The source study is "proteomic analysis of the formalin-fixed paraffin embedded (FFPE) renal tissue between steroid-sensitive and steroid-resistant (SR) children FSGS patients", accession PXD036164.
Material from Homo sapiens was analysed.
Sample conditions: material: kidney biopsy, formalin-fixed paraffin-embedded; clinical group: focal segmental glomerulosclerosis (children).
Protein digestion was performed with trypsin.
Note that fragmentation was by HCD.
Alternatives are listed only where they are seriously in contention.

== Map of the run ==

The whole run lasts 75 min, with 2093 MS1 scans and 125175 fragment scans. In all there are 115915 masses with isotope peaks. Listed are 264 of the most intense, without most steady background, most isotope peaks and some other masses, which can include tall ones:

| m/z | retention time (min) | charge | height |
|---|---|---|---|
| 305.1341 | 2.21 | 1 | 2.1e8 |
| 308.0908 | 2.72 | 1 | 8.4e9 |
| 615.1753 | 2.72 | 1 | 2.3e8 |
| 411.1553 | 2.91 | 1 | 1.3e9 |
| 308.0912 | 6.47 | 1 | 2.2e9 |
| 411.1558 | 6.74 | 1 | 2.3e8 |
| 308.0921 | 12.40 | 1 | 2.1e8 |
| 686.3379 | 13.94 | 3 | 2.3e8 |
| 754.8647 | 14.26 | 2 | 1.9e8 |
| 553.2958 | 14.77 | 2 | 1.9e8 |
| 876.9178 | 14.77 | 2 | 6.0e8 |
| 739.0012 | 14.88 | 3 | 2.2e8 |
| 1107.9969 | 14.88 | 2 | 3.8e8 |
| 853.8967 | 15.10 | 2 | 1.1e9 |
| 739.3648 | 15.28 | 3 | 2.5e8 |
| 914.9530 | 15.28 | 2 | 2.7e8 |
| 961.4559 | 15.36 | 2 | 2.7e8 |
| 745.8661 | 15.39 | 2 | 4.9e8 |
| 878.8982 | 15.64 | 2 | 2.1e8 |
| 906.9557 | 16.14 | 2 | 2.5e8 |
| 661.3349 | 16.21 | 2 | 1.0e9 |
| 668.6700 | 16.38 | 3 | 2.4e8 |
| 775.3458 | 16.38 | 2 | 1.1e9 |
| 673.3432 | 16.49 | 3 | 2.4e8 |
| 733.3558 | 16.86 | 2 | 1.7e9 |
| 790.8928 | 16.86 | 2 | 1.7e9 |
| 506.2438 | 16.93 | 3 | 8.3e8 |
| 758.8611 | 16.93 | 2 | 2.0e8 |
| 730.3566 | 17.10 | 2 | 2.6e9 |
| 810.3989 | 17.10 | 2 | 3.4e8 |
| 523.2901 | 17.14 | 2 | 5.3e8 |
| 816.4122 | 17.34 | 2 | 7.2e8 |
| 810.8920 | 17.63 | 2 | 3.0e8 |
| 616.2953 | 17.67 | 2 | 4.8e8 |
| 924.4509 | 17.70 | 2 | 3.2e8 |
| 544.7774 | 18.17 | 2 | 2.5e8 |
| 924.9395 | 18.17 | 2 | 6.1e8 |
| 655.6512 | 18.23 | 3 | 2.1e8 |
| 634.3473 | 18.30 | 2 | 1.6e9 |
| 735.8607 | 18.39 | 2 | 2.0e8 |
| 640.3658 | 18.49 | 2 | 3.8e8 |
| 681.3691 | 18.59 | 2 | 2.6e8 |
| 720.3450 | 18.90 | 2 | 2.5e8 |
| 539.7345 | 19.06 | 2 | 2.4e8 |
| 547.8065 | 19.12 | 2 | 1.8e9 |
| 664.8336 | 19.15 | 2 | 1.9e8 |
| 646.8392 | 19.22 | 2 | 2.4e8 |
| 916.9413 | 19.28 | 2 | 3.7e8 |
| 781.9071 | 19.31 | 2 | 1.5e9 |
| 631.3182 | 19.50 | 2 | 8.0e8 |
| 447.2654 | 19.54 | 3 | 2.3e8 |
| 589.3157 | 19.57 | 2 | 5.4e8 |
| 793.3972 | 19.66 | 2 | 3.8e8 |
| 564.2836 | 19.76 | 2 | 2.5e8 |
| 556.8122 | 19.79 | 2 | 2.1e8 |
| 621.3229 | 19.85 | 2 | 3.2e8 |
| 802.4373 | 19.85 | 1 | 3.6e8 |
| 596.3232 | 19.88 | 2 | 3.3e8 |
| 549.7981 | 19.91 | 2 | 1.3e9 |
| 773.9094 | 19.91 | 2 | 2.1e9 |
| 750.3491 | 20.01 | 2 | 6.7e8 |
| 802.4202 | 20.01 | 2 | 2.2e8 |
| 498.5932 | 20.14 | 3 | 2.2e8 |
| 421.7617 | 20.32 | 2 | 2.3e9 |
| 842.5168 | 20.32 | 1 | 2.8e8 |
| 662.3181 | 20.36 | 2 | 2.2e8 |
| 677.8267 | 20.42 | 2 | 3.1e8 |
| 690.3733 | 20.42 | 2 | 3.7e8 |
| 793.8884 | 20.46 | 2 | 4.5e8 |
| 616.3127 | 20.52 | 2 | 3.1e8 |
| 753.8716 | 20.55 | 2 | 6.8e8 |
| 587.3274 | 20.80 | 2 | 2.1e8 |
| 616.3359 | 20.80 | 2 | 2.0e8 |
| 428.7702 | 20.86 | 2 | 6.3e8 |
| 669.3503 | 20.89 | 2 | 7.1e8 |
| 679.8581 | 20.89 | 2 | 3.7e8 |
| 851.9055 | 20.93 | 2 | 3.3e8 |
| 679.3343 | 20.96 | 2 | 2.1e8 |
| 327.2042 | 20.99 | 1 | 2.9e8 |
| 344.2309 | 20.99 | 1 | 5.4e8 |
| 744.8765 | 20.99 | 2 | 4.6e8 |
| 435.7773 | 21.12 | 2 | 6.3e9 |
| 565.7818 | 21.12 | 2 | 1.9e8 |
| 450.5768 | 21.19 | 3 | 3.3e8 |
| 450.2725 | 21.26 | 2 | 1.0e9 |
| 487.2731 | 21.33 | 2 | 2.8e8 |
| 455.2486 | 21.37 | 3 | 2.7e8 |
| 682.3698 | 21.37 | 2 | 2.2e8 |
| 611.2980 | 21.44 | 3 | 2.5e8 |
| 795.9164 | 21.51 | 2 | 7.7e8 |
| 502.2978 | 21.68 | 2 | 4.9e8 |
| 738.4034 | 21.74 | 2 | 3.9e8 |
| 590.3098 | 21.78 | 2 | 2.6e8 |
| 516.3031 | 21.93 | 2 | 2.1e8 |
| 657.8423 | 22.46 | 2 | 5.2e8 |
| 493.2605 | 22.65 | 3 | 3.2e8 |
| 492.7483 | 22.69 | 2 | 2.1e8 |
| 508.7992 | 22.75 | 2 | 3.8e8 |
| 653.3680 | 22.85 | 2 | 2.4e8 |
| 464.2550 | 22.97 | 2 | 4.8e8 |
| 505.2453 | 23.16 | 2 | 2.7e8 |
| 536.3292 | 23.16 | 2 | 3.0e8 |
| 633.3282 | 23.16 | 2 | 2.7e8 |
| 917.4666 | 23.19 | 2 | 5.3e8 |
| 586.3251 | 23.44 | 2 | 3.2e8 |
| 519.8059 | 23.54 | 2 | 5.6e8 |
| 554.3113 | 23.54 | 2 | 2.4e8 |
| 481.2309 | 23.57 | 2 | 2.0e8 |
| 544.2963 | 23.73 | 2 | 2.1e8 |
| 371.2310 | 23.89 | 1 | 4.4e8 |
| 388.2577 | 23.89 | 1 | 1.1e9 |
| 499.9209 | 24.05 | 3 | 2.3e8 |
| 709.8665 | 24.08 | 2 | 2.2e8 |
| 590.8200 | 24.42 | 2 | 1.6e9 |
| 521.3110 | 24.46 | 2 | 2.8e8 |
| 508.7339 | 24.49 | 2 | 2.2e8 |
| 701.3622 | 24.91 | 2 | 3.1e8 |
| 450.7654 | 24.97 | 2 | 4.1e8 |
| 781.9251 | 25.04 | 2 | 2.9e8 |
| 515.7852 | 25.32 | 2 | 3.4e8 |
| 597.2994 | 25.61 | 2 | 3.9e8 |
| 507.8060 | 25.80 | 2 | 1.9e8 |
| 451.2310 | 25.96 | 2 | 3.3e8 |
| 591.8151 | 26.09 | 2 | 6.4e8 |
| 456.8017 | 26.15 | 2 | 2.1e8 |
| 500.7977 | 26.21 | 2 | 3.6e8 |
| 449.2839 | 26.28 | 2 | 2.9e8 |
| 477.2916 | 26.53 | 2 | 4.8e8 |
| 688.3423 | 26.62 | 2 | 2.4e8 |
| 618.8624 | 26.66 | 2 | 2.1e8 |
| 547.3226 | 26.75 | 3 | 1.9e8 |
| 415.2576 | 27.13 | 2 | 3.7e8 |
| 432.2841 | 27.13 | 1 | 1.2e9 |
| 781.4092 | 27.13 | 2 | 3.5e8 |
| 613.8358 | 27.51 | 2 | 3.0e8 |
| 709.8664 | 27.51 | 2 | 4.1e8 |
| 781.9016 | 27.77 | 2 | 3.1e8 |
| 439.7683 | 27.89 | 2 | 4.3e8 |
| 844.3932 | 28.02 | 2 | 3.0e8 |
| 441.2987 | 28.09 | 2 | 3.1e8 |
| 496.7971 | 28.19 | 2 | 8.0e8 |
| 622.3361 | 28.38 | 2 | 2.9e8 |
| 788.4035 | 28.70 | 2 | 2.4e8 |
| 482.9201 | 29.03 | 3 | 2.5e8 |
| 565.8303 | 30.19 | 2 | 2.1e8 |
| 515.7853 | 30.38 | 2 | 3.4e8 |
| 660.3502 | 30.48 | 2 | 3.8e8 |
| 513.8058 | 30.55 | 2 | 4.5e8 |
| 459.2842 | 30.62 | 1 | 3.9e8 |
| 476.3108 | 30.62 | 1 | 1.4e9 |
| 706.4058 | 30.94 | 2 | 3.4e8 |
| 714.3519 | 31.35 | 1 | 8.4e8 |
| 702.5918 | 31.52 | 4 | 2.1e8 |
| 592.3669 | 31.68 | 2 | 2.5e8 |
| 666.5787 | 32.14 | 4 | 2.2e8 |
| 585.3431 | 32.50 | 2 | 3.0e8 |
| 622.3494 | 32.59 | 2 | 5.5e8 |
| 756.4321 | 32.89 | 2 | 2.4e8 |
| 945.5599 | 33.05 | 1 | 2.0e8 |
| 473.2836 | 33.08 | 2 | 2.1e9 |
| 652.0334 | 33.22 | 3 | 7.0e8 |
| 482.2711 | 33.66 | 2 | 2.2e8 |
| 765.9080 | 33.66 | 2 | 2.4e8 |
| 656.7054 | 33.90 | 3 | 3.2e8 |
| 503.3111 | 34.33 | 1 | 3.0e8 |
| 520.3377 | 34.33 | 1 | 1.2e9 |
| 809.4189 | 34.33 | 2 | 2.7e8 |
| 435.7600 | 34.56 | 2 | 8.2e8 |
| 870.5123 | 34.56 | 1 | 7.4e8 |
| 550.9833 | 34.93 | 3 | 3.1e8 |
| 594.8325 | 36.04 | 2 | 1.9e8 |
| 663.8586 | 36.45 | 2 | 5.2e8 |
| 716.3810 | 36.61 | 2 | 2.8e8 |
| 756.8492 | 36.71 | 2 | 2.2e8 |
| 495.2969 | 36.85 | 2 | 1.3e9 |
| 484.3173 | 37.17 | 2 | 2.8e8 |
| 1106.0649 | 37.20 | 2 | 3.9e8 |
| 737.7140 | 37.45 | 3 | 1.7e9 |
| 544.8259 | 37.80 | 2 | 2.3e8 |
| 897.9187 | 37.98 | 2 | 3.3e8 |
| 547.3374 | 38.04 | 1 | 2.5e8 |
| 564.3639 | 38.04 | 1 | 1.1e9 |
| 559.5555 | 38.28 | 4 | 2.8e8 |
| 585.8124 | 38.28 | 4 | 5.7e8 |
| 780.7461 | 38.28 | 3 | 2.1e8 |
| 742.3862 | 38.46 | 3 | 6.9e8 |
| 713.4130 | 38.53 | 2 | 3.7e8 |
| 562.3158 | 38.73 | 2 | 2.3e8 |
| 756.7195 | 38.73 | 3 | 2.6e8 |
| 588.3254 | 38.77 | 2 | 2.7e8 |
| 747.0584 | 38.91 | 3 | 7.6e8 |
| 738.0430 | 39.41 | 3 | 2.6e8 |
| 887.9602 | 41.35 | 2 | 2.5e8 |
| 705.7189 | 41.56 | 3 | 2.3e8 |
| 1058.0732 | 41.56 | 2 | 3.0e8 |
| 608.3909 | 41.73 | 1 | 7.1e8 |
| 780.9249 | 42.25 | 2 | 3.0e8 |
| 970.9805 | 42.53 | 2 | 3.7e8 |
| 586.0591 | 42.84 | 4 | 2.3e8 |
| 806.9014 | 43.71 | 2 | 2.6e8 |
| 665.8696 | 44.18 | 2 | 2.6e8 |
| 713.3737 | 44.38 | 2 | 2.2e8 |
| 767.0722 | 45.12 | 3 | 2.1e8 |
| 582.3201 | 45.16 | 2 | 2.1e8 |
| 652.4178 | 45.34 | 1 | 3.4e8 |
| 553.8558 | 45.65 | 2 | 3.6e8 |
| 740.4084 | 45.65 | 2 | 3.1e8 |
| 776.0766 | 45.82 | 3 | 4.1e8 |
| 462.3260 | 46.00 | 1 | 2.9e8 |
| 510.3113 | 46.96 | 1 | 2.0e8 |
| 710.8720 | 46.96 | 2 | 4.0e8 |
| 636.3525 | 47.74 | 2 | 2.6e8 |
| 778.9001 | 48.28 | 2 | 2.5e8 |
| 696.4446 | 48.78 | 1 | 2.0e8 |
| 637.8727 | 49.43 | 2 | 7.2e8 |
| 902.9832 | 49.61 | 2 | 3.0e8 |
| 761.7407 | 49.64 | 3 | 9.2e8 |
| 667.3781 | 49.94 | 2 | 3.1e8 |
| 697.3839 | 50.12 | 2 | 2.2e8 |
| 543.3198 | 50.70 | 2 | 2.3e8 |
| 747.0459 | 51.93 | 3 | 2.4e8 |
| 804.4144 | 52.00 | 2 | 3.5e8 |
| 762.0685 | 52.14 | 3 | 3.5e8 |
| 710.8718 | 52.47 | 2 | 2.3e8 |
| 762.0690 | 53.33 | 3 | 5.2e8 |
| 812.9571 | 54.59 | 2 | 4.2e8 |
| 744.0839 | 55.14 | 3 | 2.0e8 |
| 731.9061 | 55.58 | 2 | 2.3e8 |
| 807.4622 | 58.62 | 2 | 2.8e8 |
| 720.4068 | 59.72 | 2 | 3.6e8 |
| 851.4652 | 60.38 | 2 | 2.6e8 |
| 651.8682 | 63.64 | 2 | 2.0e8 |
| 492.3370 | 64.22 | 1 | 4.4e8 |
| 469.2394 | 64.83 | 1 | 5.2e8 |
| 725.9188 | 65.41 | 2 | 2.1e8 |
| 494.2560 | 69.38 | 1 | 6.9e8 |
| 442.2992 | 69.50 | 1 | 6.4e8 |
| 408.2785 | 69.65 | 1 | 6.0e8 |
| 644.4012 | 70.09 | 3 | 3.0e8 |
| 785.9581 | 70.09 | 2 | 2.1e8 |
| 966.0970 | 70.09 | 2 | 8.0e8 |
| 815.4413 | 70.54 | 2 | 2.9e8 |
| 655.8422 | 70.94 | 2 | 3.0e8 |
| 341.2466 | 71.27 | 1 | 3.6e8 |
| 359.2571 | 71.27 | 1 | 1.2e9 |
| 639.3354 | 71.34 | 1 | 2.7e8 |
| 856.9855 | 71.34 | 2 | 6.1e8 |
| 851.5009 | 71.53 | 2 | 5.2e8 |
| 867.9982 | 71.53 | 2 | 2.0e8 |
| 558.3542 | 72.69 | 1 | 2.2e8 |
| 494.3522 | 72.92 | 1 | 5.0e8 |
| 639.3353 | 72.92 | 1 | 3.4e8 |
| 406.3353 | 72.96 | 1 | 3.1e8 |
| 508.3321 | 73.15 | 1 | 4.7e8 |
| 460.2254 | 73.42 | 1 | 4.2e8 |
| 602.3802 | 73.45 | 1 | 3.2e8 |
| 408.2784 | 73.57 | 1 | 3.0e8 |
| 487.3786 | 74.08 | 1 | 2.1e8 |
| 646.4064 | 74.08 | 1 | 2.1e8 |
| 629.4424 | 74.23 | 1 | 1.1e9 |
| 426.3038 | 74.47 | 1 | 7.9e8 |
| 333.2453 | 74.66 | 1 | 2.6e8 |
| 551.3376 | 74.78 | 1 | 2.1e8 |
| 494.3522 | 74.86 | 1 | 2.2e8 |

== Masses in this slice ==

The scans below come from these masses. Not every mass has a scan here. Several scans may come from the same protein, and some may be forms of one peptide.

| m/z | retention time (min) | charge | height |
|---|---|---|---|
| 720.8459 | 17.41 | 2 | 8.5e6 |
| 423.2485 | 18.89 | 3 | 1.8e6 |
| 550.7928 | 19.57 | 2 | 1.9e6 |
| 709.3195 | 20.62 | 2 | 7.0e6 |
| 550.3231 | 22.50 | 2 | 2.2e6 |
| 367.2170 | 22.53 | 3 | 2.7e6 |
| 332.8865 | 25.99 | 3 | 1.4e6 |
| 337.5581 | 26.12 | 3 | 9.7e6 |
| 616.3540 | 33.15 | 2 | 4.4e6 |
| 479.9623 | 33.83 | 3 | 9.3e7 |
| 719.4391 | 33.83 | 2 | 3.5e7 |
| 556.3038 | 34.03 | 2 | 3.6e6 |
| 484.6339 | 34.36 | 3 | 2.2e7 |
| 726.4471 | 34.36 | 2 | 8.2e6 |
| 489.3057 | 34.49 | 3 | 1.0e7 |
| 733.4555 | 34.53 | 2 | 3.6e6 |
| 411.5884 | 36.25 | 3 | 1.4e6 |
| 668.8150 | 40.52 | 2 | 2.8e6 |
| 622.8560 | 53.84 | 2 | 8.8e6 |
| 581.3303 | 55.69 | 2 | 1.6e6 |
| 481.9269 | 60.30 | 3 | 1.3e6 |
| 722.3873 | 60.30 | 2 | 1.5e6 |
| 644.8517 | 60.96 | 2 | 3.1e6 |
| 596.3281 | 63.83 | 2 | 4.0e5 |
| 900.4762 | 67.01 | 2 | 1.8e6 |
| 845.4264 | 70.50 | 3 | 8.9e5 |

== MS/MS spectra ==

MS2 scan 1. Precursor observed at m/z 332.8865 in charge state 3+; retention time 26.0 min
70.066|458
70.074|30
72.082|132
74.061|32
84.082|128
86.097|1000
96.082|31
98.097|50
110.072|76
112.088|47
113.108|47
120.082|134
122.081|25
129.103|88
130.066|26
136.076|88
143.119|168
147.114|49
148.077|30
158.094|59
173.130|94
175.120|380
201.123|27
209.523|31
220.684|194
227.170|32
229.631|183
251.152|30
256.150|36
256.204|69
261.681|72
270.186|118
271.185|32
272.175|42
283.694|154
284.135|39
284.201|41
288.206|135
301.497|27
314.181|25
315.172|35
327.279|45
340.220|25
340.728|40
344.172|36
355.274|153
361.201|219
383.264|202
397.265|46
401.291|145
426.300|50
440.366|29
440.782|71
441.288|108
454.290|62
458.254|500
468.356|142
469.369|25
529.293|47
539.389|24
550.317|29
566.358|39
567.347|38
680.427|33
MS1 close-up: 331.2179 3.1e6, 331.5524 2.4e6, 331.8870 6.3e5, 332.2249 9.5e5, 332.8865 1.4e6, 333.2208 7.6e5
Assigned peaks:
ion	m/z
y1	175.120
y2	272.175
y3	458.254
y3^2	229.631
y4	529.293
b2	256.204
b4	468.356
b5	539.389
y1-NH3	158.094
a4	440.366
int(LVA)	284.201
imm P	70.066
imm V	72.082
imm L/I	86.097
imm R-NH3	112.088
Best match: K[+14.0157]LLVAWPR (prob. 90%)
Source protein: Prolactin-releasing peptide receptor (PRLHR, P49683)

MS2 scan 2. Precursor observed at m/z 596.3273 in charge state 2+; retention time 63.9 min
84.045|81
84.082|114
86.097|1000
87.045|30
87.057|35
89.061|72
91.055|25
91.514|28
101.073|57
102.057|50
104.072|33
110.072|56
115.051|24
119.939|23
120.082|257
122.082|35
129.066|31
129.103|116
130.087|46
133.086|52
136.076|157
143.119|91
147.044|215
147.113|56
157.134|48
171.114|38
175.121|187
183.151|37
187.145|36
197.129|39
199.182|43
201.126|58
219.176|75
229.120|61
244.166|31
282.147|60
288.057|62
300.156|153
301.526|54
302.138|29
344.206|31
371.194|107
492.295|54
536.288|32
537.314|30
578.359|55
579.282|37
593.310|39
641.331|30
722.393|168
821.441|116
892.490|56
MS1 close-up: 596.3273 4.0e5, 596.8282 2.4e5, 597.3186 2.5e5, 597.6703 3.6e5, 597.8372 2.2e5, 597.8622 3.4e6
Assigned peaks:
ion	m/z
y1	175.121
y4	492.295
y6	722.393
y7	821.441
y8	892.490
b2	229.120
b3	300.156
b4	371.194
b3-H2O	282.147
a2	201.126
int(AV-CO)	143.119
int(AV)	171.114
int(TEA)	302.138
imm E-H2O	84.045
imm L/I	86.097
imm E	102.057
imm F	120.082
Best match: [+27.9949]-LSAAVTEAFVR (prob. 85%)
Source protein: Valine--tRNA ligase (VARS1, P26640)

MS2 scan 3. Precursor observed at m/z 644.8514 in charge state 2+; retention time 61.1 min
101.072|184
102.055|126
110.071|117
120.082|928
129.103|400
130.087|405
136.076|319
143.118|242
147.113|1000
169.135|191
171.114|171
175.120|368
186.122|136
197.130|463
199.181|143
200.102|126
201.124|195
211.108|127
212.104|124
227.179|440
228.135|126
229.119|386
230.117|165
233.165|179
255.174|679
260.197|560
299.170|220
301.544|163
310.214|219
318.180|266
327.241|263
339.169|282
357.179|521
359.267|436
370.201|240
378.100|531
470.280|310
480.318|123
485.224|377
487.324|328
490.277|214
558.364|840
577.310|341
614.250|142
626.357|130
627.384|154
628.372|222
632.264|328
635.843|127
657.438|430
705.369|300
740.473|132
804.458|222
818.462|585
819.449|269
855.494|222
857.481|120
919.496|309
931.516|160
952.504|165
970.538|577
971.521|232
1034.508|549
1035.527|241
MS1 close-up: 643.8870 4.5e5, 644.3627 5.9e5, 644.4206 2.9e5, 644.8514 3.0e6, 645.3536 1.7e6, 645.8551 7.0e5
Assigned peaks:
ion	m/z
y1	147.113
y2	260.197
y3	359.267
y4	487.324
y5	558.364
y6	657.438
y7	804.458
y8	919.496
y9	1034.508
b2	255.174
b3	370.201
b4	485.224
b5	632.264
y1-H2O	129.103
y1-NH3	130.087
y7-CH4SO	740.473
y8-CH4SO	855.494
b5-H2O	614.250
a2	227.179
precursor-H2O^2	635.843
int(VAQ)	299.170
int(DDM[+15.9949])	378.100
imm Q	101.072
Best match: [+27.9949]-LIDDM[+15.9949]VAQVLK (prob. 90%)
Source protein: Isocitrate dehydrogenase [NADP], mitochondrial (IDH2, P48735)

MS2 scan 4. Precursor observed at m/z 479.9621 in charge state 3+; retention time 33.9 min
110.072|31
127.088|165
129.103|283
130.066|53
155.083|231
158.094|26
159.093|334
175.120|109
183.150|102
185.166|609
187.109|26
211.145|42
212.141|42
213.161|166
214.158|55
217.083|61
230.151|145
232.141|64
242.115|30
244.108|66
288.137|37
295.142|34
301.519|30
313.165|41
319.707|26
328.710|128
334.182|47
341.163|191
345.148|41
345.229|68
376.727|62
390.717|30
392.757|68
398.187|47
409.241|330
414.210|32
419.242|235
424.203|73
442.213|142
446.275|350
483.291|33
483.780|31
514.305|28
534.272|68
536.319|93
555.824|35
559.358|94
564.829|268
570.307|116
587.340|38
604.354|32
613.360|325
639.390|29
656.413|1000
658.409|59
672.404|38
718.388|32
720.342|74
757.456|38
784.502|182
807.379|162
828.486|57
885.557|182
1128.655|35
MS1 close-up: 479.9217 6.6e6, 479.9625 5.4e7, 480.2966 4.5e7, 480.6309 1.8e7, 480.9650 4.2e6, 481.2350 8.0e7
Assigned peaks:
ion	m/z
y1	175.120
y2	232.141
y3	345.229
y4	446.275
y5	559.358
y6	656.413
y6^2	328.710
y7	784.502
y7^2	392.757
y8	885.557
y9^2	536.319
y10	1128.655
y10^2	564.829
y11^2	613.360
y11^3	409.241
b2	213.161
y1-NH3	158.094
y6-NH3	639.390
y6-H2O^2	319.707
y10-H2O^2	555.824
y11-H2O^2	604.354
a2	185.166
int(PG-CO)	127.088
int(PG)	155.083
int(PI-CO)	183.150
int(PI)	211.145
int(TK-H2O)	212.141
int(TK)	230.151
int(GW)	244.108
int(WT)	288.137
int(PGW)	341.163
int(PGWT)	442.213
int(PGWTK)	570.307
imm W	159.093
Best match: LVPGWTKPITIGR (prob. 99%)
Source protein: Isocitrate dehydrogenase [NADP], mitochondrial (IDH2, P48735)

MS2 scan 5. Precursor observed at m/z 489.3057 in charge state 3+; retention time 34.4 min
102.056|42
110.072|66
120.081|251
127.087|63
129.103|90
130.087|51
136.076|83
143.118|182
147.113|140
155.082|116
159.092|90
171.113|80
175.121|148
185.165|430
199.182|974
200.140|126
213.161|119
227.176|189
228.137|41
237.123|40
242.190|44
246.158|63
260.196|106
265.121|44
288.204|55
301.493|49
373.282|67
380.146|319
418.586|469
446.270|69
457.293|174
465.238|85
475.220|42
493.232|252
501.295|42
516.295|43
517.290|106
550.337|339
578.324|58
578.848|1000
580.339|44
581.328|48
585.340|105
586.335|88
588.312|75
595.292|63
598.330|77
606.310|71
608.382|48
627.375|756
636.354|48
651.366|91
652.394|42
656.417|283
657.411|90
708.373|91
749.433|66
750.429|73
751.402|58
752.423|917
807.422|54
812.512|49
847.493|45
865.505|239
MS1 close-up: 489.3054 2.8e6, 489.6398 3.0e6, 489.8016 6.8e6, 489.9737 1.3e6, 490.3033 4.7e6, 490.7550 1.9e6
Compared with scan 4, this peptide measures about 28.03 Da heavier. The peaks in common include that scan's b2, y1, y4 and y6. Shifted by that mass, divided by the ion's charge: that scan's y9^2 to 550.337, y10^2 to 578.848, y11^2 to 627.375, y11^3 to 418.586.
Assigned peaks:
ion	m/z
y1	175.121
y4	446.270
y6	656.417
y8^2	457.293
y9^2	550.337
y10^2	578.848
y11^2	627.375
y11^3	418.586
b2	213.161
b6-H2O	636.354
a2	185.165
imm W	159.092
Best match: LVPGWTK[+28.0313]PITIGR (prob. 90%)
Source protein: Isocitrate dehydrogenase [NADP], mitochondrial (IDH2, P48735)

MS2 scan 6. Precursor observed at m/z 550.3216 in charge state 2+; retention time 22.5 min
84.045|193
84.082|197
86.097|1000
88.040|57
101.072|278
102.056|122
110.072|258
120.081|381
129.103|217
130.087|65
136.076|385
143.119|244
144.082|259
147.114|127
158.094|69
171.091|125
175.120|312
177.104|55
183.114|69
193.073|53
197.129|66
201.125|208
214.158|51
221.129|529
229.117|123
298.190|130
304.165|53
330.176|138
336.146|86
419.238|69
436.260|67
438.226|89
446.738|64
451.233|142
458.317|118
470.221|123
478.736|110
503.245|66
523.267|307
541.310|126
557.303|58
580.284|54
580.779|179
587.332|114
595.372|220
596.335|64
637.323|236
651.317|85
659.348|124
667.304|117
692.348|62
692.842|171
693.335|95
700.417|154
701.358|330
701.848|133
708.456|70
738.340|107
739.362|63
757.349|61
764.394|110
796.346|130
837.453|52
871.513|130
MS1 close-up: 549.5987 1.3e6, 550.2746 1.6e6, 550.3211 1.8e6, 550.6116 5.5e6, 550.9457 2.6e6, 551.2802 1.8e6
Assigned peaks:
ion	m/z
y1	175.120
y4	458.317
y5	595.372
y5^2	298.190
y6	708.456
y7	871.513
y7^2	436.260
b2	229.117
y1-NH3	158.094
a1	102.056
a2	201.125
precursor-H2O^2	541.310
imm E-H2O	84.045
imm L/I	86.097
imm H	110.072
imm Y	136.076
Best match: EVYLHAIVR (prob. 99%)
Source protein: Valine--tRNA ligase (VARS1, P26640)

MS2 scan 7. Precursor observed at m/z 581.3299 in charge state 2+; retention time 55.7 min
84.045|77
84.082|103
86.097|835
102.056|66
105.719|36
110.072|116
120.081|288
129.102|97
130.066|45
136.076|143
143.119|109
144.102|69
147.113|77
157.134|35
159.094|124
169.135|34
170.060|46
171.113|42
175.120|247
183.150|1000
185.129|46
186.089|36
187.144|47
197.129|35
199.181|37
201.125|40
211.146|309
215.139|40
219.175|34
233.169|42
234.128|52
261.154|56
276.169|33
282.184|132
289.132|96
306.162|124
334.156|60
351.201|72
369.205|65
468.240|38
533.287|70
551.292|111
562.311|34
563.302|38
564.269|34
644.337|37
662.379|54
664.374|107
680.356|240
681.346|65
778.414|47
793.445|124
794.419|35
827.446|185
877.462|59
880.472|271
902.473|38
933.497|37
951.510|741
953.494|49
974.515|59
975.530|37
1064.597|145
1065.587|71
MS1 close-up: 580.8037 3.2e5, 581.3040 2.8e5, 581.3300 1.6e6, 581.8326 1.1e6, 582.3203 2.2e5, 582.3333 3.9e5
Assigned peaks:
ion	m/z
y1	175.120
y2	276.169
y4	533.287
y5	680.356
y6	793.445
y7	880.472
y8	951.510
y9	1064.597
b2	211.146
b3	282.184
y8-H2O	933.497
a2	183.150
int(IA-CO)	157.134
int(IA)	185.129
int(SI)	201.125
imm L/I	86.097
imm F	120.081
imm W	159.094
Best match: PIASIFAWTR (prob. 99%)
Source protein: Isocitrate dehydrogenase [NADP], mitochondrial (IDH2, P48735) (or a close relative)

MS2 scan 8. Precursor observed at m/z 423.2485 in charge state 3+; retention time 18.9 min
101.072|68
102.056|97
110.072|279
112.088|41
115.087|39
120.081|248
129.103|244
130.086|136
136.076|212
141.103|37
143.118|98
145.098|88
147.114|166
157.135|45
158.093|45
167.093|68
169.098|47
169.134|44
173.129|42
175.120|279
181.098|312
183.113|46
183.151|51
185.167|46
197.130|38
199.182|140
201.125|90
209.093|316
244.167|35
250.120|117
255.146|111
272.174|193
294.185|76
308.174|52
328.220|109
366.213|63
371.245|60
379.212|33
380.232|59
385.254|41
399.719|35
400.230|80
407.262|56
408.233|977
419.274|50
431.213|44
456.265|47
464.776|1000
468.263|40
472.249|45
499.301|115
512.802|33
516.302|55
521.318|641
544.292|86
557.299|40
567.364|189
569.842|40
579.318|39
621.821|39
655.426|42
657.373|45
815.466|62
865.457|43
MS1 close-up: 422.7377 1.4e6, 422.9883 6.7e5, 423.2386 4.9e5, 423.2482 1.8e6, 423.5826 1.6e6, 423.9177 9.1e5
Assigned peaks:
ion	m/z
y1	175.120
y2	272.174
y3	385.254
y4	499.301
y5	655.426
y5^2	328.220
y6	815.466
y6^2	408.233
y7^2	464.776
y8^2	521.318
y9^2	569.842
y9^3	380.232
y1-NH3	158.093
y2-NH3	255.146
y6-NH3^2	399.719
y7-NH3^2	456.265
y8-NH3^2	512.802
b2-H2O	209.093
b7-H2O	865.457
a1	102.056
int(IC[+57.0215]K[+28.0313]N)	544.292
imm R-NH3	112.088
Best match: EPIIC[+57.0215]K[+28.0313]NIPR (prob. 90%)
Source protein: Isocitrate dehydrogenase [NADP], mitochondrial (IDH2, P48735)

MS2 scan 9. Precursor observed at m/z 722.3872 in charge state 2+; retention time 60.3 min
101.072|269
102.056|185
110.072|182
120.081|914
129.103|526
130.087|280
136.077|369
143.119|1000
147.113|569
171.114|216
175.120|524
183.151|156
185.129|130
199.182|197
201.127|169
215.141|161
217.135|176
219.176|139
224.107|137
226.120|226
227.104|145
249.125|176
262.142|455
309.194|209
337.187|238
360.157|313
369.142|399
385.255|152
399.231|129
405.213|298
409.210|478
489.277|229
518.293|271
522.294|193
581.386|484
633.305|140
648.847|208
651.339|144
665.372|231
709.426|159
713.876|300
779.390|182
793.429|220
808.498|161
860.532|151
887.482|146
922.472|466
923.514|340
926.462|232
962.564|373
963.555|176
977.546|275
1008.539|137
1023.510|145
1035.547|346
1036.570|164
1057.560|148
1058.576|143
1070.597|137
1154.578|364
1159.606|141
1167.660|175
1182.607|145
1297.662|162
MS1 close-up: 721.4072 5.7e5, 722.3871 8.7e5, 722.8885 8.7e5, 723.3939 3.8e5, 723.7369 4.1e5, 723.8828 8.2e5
Assigned peaks:
ion	m/z
y1	147.113
y2	262.142
y3	409.210
y4	522.294
y5	651.339
y6	779.390
y7	926.462
y9	1154.578
y10^2	648.847
b3	405.213
b4	518.293
b5	665.372
b6	793.429
b7	922.472
b8	1035.547
b9	1182.607
b10	1297.662
y1-H2O	129.103
y1-NH3	130.087
precursor-NH3^2	713.876
imm Q	101.072
imm E	102.056
imm F	120.081
Best match: FK[+14.0157]DIFQEIFDK (prob. 90%)
Source protein: Isocitrate dehydrogenase [NADP], mitochondrial (IDH2, P48735)

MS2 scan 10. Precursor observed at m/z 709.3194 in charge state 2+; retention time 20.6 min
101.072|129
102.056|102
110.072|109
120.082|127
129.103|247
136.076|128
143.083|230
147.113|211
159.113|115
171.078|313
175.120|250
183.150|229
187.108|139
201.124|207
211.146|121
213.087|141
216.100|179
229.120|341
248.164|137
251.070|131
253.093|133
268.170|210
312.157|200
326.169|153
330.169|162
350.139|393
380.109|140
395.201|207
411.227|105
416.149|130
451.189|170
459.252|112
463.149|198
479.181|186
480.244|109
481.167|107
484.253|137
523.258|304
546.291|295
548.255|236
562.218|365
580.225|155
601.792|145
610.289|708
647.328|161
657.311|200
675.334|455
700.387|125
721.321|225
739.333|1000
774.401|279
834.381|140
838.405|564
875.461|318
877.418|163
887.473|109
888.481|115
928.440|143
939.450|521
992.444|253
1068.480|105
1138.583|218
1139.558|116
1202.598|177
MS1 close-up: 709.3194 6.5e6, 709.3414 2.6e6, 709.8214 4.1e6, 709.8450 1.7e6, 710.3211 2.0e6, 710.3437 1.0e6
Assigned peaks:
ion	m/z
y1	147.113
y2	248.164
y3	395.201
y5	523.258
y6	610.289
y7	739.333
y8	838.405
y9	939.450
y10	1068.480
b2	251.070
b3	350.139
b4	479.181
b5	580.225
y1-H2O	129.103
y6-CH4SO	546.291
y7-CH4SO	675.334
y7-H2O	721.321
y8-CH4SO	774.401
b5-H2O	562.218
a4	451.189
int(SGA)	216.100
int(VET-H2O)	312.157
int(VET)	330.169
imm E	102.056
Best match: VC[+47.9847]VETVESGAM[+15.9949]TK (prob. 90%)
Source protein: Isocitrate dehydrogenase [NADP], mitochondrial (IDH2, P48735)

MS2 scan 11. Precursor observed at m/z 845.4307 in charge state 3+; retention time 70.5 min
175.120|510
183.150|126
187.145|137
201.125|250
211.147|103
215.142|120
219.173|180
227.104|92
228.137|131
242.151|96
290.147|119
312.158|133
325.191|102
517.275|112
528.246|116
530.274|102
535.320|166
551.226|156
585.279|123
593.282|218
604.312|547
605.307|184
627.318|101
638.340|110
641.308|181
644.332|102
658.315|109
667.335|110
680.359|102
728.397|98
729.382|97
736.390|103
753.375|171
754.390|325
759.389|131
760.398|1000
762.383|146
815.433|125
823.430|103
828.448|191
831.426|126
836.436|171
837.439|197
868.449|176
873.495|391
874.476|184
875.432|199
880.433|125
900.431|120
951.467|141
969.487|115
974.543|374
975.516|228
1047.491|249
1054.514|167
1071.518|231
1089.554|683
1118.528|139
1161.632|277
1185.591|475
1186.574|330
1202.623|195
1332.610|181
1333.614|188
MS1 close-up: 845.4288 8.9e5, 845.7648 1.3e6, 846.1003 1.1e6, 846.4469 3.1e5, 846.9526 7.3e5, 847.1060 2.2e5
Assigned peaks:
ion	m/z
y1	175.120
y2	290.147
y4	517.275
y5	604.312
y6	760.398
y7	873.495
y8	974.543
y9	1089.554
y10	1202.623
b2	228.137
b5	641.308
b6	754.390
b8	969.487
b10^2	593.282
b11	1332.610
y10-NH3	1185.591
b6-H2O	736.390
b8-H2O	951.467
int(TI-CO)	187.145
int(TI)	215.142
b11 M+1	1333.614
Best match: LNEHFLNTTDFLDTIK[+27.9949]SNLDR (prob. 90%)
Source protein: Isocitrate dehydrogenase [NADP], mitochondrial (IDH2, P48735)

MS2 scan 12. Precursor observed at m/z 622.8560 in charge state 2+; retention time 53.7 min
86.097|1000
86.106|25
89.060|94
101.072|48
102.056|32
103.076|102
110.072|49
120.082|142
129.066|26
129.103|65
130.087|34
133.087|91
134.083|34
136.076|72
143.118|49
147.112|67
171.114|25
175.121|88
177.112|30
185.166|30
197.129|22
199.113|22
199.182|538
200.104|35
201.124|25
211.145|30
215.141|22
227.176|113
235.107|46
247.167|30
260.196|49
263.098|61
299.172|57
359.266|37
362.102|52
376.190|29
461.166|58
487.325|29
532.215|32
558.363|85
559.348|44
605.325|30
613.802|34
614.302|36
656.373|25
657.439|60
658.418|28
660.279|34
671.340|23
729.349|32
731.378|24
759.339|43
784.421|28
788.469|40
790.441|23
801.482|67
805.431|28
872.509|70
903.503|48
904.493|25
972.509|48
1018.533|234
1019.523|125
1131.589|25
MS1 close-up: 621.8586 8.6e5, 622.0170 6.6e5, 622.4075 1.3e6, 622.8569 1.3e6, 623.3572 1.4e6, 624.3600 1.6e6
Compared with scan 3, this peptide measures about 43.99 Da lighter. Shared peaks include scan 3's y1, y2, y3, y4, y5 and y6.
Assigned peaks:
ion	m/z
y1	147.112
y2	260.196
y3	359.266
y4	487.325
y5	558.363
y6	657.439
y7	788.469
y8	903.503
y9	1018.533
y10	1131.589
b2	227.176
y1-H2O	129.103
y1-NH3	130.087
a2	199.182
int(VA-CO)	143.118
int(VA)	171.114
int(AQ)	200.104
int(VAQ)	299.172
int(DDM)	362.102
imm L/I	86.097
imm Q	101.072
Best match: LIDDMVAQVLK (prob. 99%)
Source protein: Isocitrate dehydrogenase [NADP], mitochondrial (IDH2, P48735)

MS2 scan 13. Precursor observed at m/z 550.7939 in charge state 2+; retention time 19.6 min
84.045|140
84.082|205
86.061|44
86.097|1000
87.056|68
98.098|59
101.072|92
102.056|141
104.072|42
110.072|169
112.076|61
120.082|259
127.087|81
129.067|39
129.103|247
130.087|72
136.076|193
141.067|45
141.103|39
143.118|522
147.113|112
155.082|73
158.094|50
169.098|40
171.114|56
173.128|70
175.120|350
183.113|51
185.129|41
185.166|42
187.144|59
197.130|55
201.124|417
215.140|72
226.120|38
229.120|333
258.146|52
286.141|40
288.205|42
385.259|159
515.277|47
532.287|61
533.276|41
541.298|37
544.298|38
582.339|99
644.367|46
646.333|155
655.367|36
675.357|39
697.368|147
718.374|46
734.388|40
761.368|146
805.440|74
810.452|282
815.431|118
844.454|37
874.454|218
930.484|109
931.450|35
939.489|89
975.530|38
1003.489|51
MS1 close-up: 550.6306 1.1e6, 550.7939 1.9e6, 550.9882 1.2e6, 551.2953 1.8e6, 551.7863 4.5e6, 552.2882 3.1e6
Assigned peaks:
ion	m/z
y1	175.120
y2	288.205
y5	644.367
y7	815.431
b1	171.114
b2	286.141
y1-NH3	158.094
a1	143.118
a2	258.146
imm Q-NH3	84.045
imm L/I	86.097
imm N	87.056
imm Q	101.072
Best match: [+57.0215]-LDGNQDLIR (prob. 40%)
Source protein: Isocitrate dehydrogenase [NADP], mitochondrial (IDH2, P48735), if the peptide is right

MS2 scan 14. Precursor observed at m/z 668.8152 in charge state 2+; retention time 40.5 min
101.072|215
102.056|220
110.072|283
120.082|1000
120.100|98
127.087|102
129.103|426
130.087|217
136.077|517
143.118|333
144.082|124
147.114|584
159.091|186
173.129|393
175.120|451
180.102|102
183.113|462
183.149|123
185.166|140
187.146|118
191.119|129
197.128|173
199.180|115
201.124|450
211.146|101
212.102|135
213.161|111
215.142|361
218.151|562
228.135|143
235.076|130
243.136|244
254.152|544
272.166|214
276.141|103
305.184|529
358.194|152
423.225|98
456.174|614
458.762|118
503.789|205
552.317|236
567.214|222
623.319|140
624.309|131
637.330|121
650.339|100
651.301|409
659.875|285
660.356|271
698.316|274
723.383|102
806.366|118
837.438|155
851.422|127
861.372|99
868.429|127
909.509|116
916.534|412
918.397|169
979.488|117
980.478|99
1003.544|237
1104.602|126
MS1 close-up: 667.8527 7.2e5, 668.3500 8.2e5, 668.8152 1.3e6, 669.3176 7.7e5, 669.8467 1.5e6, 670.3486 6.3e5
Assigned peaks:
ion	m/z
y1	147.114
y2	218.151
y3	305.184
y4	456.174
y6	698.316
y7	861.372
y8	918.397
b2	201.124
b3	272.166
y1-H2O	129.103
y1-NH3	130.087
y5-H2O	567.214
b2-H2O	183.113
b3-H2O	254.152
a2	173.129
int(LE-CO)	215.142
int(LE)	243.136
imm E	102.056
imm F	120.082
imm Y	136.077
Best match: ISAFGYLEC[+47.9847]SAK (prob. 90%)
Source protein: Rho-related GTP-binding protein RhoC (RHOC, P08134)

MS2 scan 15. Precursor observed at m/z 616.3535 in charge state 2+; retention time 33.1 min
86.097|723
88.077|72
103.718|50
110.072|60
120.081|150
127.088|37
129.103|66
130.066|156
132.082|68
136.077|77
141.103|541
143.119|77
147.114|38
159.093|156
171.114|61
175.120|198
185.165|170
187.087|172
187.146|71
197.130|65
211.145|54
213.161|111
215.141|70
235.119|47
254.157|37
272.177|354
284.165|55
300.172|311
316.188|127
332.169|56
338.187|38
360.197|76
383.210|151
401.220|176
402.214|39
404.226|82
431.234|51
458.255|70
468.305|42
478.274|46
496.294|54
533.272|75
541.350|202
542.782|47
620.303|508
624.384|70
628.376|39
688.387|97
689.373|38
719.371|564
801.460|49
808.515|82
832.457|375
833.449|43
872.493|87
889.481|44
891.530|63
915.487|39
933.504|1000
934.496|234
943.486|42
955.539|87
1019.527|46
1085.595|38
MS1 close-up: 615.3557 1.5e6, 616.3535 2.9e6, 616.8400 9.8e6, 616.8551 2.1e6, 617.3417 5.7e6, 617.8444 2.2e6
Assigned peaks:
ion	m/z
y1	175.120
y5	541.350
y6	688.387
y7	801.460
y8	872.493
y9	1019.527
b2	213.161
b3	360.197
b4	431.234
y6-CH4SO	624.384
y9-CH4SO	955.539
a2	185.165
imm L/I	86.097
Best match: LVM[+15.9949]ALM[+15.9949]PVGLR (prob. 99%)
Source protein: Sodium/glucose cotransporter 4 (SLC5A9, Q2M3M2)
Probably mixed in: LWTLVSEQTR [z=2] - b2 300.172, b3 401.220, y3 404.226, y4 533.272, y5 620.303, y6 719.371, y7 832.457, y8 933.504

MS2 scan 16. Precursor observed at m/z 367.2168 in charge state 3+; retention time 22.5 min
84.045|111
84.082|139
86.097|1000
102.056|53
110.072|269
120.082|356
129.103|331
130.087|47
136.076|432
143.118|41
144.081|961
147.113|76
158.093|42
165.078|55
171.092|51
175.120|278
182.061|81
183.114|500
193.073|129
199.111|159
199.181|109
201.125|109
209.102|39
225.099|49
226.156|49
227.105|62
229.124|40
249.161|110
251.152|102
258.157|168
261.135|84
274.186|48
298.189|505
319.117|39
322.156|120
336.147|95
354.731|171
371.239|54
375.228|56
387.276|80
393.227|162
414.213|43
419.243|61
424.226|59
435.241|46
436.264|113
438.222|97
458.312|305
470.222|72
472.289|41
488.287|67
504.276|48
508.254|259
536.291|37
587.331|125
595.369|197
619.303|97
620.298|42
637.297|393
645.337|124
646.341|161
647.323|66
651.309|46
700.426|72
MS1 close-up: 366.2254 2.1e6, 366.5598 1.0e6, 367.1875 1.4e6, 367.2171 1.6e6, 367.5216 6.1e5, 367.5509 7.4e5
Same neutral mass as scan 6, in a different charge state and at about the same time. Recurring here: that scan's b2, y1, y4, y5, y5^2 and y7^2.
Assigned peaks:
ion	m/z
y1	175.120
y2	274.186
y3	387.276
y4	458.312
y5	595.369
y5^2	298.189
y6^2	354.731
y7^2	436.264
b2	229.124
y1-NH3	158.093
a1	102.056
a2	201.125
int(YLH)	414.213
imm E-H2O	84.045
imm L/I	86.097
imm H	110.072
imm Y	136.076
Best match: EVYLHAIVR (prob. 99%)
Source protein: Valine--tRNA ligase (VARS1, P26640)

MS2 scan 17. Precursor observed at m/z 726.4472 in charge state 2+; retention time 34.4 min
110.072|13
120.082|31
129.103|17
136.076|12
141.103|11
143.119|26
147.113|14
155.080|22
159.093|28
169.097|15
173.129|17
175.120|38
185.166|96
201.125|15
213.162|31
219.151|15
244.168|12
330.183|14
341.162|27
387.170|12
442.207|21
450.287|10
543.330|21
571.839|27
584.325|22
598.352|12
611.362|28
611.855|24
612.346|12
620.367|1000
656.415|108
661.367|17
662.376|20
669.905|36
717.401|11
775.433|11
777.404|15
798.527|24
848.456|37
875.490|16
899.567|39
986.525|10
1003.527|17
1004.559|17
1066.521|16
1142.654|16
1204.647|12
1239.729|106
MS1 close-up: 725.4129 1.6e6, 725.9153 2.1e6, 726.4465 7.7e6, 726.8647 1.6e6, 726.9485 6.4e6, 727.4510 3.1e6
Against scan 4, the neutral mass is about 14.02 Da heavier. Shared peaks include that scan's b2, y1 and y6. Moved by the same mass, divided by the ion's charge: that scan's y7 to 798.527, y8 to 899.567, y9^2 to 543.330, y10 to 1142.654, y10^2 to 571.839.
Assigned peaks:
ion	m/z
y1	175.120
y6	656.415
y7	798.527
y8	899.567
y8^2	450.287
y9^2	543.330
y10	1142.654
y10^2	571.839
y11	1239.729
y11^2	620.367
y12^2	669.905
b2	213.162
y11-H2O^2	611.362
y11-NH3^2	611.855
a2	185.166
int(TK[+14.0157])	244.168
int(PGW)	341.162
int(PGWTK[+14.0157])	584.325
imm W	159.093
Best match: LVPGWTK[+14.0157]PITIGR (prob. 90%)
Source protein: Isocitrate dehydrogenase [NADP], mitochondrial (IDH2, P48735)

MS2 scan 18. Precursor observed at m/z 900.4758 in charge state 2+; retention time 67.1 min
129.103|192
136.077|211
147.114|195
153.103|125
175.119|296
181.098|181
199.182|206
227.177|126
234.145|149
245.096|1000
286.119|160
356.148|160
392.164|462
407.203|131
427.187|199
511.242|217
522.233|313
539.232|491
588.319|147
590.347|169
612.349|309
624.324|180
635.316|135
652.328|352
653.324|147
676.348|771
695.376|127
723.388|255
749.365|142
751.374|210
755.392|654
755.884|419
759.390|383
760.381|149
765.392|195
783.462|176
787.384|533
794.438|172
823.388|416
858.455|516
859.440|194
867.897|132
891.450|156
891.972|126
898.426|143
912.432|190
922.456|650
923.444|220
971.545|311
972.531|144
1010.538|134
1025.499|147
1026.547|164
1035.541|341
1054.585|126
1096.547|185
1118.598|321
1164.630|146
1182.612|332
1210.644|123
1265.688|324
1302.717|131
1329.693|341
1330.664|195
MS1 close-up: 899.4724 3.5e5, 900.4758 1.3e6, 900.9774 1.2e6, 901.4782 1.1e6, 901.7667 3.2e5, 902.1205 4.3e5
Assigned peaks:
ion	m/z
y1	175.119
y7	823.388
y8	922.456
y9	1035.541
y10	1182.612
y11	1329.693
y13^2	787.384
b2	227.177
y13-CH4SO^2	755.392
a2	199.182
int(PM[+15.9949]F)	392.164
Best match: ILPM[+15.9949]FFIVMPGM[+31.9898]ISR (prob. 55%); else ILPM[+15.9949]FFIVM[+31.9898]PGMISR (prob. 30%); else ILP[+15.9949]MFFIVM[+31.9898]PGMISR (prob. 5%)
The fragments leave the site open.
Source protein: Sodium/glucose cotransporter 4 (SLC5A9, Q2M3M2)

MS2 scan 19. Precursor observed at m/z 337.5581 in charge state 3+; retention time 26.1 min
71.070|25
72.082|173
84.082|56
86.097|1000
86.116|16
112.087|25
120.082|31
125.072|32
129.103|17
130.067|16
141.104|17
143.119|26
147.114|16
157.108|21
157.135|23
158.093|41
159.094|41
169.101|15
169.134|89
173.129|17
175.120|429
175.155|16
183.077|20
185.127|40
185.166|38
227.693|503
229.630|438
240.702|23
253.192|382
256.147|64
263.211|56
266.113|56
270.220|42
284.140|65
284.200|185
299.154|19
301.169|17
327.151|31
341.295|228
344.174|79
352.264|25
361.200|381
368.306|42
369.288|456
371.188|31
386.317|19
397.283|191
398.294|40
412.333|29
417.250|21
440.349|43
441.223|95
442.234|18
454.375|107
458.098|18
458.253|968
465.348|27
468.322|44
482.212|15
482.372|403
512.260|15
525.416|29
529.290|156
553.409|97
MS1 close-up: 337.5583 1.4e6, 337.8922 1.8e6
Assigned peaks:
ion	m/z
y1	175.120
y2	361.200
y3	458.253
y3^2	229.630
y4	529.290
b2	270.220
b4	482.372
b5	553.409
y1-H2O	157.108
y1-NH3	158.093
y2-NH3	344.174
y3-NH3	441.223
y4-NH3	512.260
b2-NH3	253.192
b4-NH3	465.348
a4	454.375
a5	525.416
int(PW-CO)	256.147
int(PW)	284.140
int(LVA)	284.200
int(LLVA)	397.283
imm V	72.082
imm L/I	86.097
imm R-NH3	112.087
imm W	159.094
Best match: K[+28.0313]LLVAPWR (prob. 55%); else K[+28.0313]LLVAWPR (prob. 20%)
The peaks leave doubt about the order of one residue pair.

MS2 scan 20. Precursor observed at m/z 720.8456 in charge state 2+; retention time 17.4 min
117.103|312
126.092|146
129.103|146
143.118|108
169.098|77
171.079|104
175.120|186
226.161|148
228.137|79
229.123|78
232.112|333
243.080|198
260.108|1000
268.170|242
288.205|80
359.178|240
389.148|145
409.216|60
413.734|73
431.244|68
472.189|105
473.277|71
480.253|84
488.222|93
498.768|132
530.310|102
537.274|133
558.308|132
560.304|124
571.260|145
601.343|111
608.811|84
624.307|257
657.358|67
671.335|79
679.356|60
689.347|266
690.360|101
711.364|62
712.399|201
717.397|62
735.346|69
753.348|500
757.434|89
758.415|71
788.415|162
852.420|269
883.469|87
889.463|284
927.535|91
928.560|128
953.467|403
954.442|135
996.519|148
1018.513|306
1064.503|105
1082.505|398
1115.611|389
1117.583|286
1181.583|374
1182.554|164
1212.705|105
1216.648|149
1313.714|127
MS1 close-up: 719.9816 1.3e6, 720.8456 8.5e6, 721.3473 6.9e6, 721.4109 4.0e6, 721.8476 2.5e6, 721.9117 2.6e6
Assigned peaks: no assignments
Best match: unassigned

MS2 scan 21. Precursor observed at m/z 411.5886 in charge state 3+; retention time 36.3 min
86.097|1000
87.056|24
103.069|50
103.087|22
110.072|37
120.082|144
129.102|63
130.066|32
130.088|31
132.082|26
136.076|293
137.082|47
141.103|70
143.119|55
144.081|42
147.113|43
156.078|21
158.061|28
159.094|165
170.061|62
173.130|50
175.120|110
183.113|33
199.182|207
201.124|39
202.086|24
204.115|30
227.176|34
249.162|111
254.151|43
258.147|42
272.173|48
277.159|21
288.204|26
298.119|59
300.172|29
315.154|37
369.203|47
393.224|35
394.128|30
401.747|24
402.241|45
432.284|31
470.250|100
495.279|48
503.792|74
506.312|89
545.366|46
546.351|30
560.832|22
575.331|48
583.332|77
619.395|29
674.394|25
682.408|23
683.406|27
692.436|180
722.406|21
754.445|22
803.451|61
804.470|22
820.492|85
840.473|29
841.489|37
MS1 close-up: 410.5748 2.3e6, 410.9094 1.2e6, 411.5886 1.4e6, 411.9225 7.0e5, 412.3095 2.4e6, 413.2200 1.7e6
Assigned peaks:
ion	m/z
y1	147.113
y3	432.284
y4	545.366
y5	692.436
y6	820.492
y7^2	503.792
b2	227.176
y1-H2O	129.102
y1-NH3	130.088
y2-H2O	258.147
y2-NH3^2	130.066
y6-H2O^2	401.747
y6-NH3^2	402.241
y7-NH3^2	495.279
a2	199.182
int(IW)	300.172
imm L/I	86.097
imm F	120.082
imm W	159.094
Best match: IIWQFIK[+28.0313]EK (prob. 90%)
Source protein: Isocitrate dehydrogenase [NADP], mitochondrial (IDH2, P48735)

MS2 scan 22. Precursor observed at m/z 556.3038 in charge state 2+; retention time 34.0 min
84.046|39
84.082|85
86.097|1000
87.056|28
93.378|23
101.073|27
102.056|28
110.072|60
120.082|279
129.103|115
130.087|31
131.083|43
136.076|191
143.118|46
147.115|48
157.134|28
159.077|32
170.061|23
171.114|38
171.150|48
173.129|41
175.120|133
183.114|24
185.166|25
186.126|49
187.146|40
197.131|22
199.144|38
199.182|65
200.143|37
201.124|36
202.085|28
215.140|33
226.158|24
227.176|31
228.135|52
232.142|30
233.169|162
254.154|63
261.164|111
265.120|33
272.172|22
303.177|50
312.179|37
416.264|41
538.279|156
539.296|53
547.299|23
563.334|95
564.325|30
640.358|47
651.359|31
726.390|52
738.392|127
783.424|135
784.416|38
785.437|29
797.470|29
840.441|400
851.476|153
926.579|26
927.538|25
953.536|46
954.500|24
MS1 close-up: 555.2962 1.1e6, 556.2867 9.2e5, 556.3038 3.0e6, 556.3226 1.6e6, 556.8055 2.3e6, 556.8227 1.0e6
Assigned peaks:
ion	m/z
y1	175.120
y2	232.142
y3	303.177
y4	416.264
y5	563.334
y6	726.390
y7	783.424
y8	840.441
y9	953.536
b2	159.077
b3-H2O	254.154
a2	131.083
precursor-H2O^2	547.299
int(IG-CO)	143.118
int(IG)	171.114
int(TI-CO)	187.146
int(TI-H2O)	197.131
int(TI)	215.140
int(IGG)	228.135
imm L/I	86.097
imm F	120.082
imm Y	136.076
Best match: GTIGGYFLAGR (prob. 99%)
Source protein: Sodium/glucose cotransporter 4 (SLC5A9, Q2M3M2)
Probably mixed in: FLLSLPEHR [z=2] - y2 312.179, y4 538.279, y5 651.359, y6 738.392, y7 851.476

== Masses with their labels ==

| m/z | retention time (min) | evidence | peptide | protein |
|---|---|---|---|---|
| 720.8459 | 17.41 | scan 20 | unknown | - |
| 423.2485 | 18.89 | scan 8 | EPIIC[+57.0215]K[+28.0313]NIPR | IDH2 |
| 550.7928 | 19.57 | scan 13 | [+57.0215]-LDGNQDLIR (only a guess) | IDH2, if the peptide is right |
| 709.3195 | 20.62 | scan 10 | VC[+47.9847]VETVESGAM[+15.9949]TK | IDH2 |
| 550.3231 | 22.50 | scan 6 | EVYLHAIVR | VARS1 |
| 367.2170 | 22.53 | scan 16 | EVYLHAIVR | VARS1 |
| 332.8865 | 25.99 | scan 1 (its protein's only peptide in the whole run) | K[+14.0157]LLVAWPR | PRLHR (rests on one peptide) |
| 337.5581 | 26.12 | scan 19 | K[+28.0313]LLVAPWR (uncertain) | - |
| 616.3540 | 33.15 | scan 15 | LVM[+15.9949]ALM[+15.9949]PVGLR | SLC5A9 |
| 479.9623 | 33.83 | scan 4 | LVPGWTKPITIGR | IDH2 |
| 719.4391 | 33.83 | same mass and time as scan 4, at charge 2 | LVPGWTKPITIGR | IDH2 |
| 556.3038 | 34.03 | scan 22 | GTIGGYFLAGR | SLC5A9 |
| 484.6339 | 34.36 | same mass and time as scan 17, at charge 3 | LVPGWTK[+14.0157]PITIGR | IDH2 |
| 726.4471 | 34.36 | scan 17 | LVPGWTK[+14.0157]PITIGR | IDH2 |
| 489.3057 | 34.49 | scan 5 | LVPGWTK[+28.0313]PITIGR | IDH2 |
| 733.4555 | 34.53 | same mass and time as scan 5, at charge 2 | LVPGWTK[+28.0313]PITIGR | IDH2 |
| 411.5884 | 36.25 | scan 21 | IIWQFIK[+28.0313]EK | IDH2 |
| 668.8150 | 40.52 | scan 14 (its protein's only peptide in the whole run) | ISAFGYLEC[+47.9847]SAK | RHOC (rests on one peptide) |
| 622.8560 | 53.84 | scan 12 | LIDDMVAQVLK | IDH2 |
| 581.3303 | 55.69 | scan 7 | PIASIFAWTR | IDH2 (or a close relative) |
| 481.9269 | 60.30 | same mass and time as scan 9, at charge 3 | FK[+14.0157]DIFQEIFDK | IDH2 |
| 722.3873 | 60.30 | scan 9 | FK[+14.0157]DIFQEIFDK | IDH2 |
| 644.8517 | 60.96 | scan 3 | [+27.9949]-LIDDM[+15.9949]VAQVLK | IDH2 |
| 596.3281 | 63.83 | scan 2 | [+27.9949]-LSAAVTEAFVR | VARS1 |
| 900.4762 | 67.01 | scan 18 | ILPM[+15.9949]FFIVMPGM[+31.9898]ISR (site uncertain) | SLC5A9 |
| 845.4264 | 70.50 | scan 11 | LNEHFLNTTDFLDTIK[+27.9949]SNLDR | IDH2 |

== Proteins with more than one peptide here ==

- Scans 2, 6 and 16: 2 peptides of Valine--tRNA ligase (VARS1, P26640). These scans cover residues 451-461 and 848-856 of its 1264 residues.
- Scans 3, 4, 5, 7, 8, 9, 10, 11, 12, 17 and 21: 8 peptides of Isocitrate dehydrogenase [NADP], mitochondrial (IDH2, P48735). These scans cover residues 61-69, 150-172, 262-272, 289-299, 368-377, 401-413 and 427-447 of its 452 residues. 1 of the peptides could also come from a close relative. Scan 13 may belong here too.
- Scans 15, 18 and 22: 3 peptides of Sodium/glucose cotransporter 4 (SLC5A9, Q2M3M2). These scans cover residues 62-72, 326-340 and 373-383 of its 681 residues.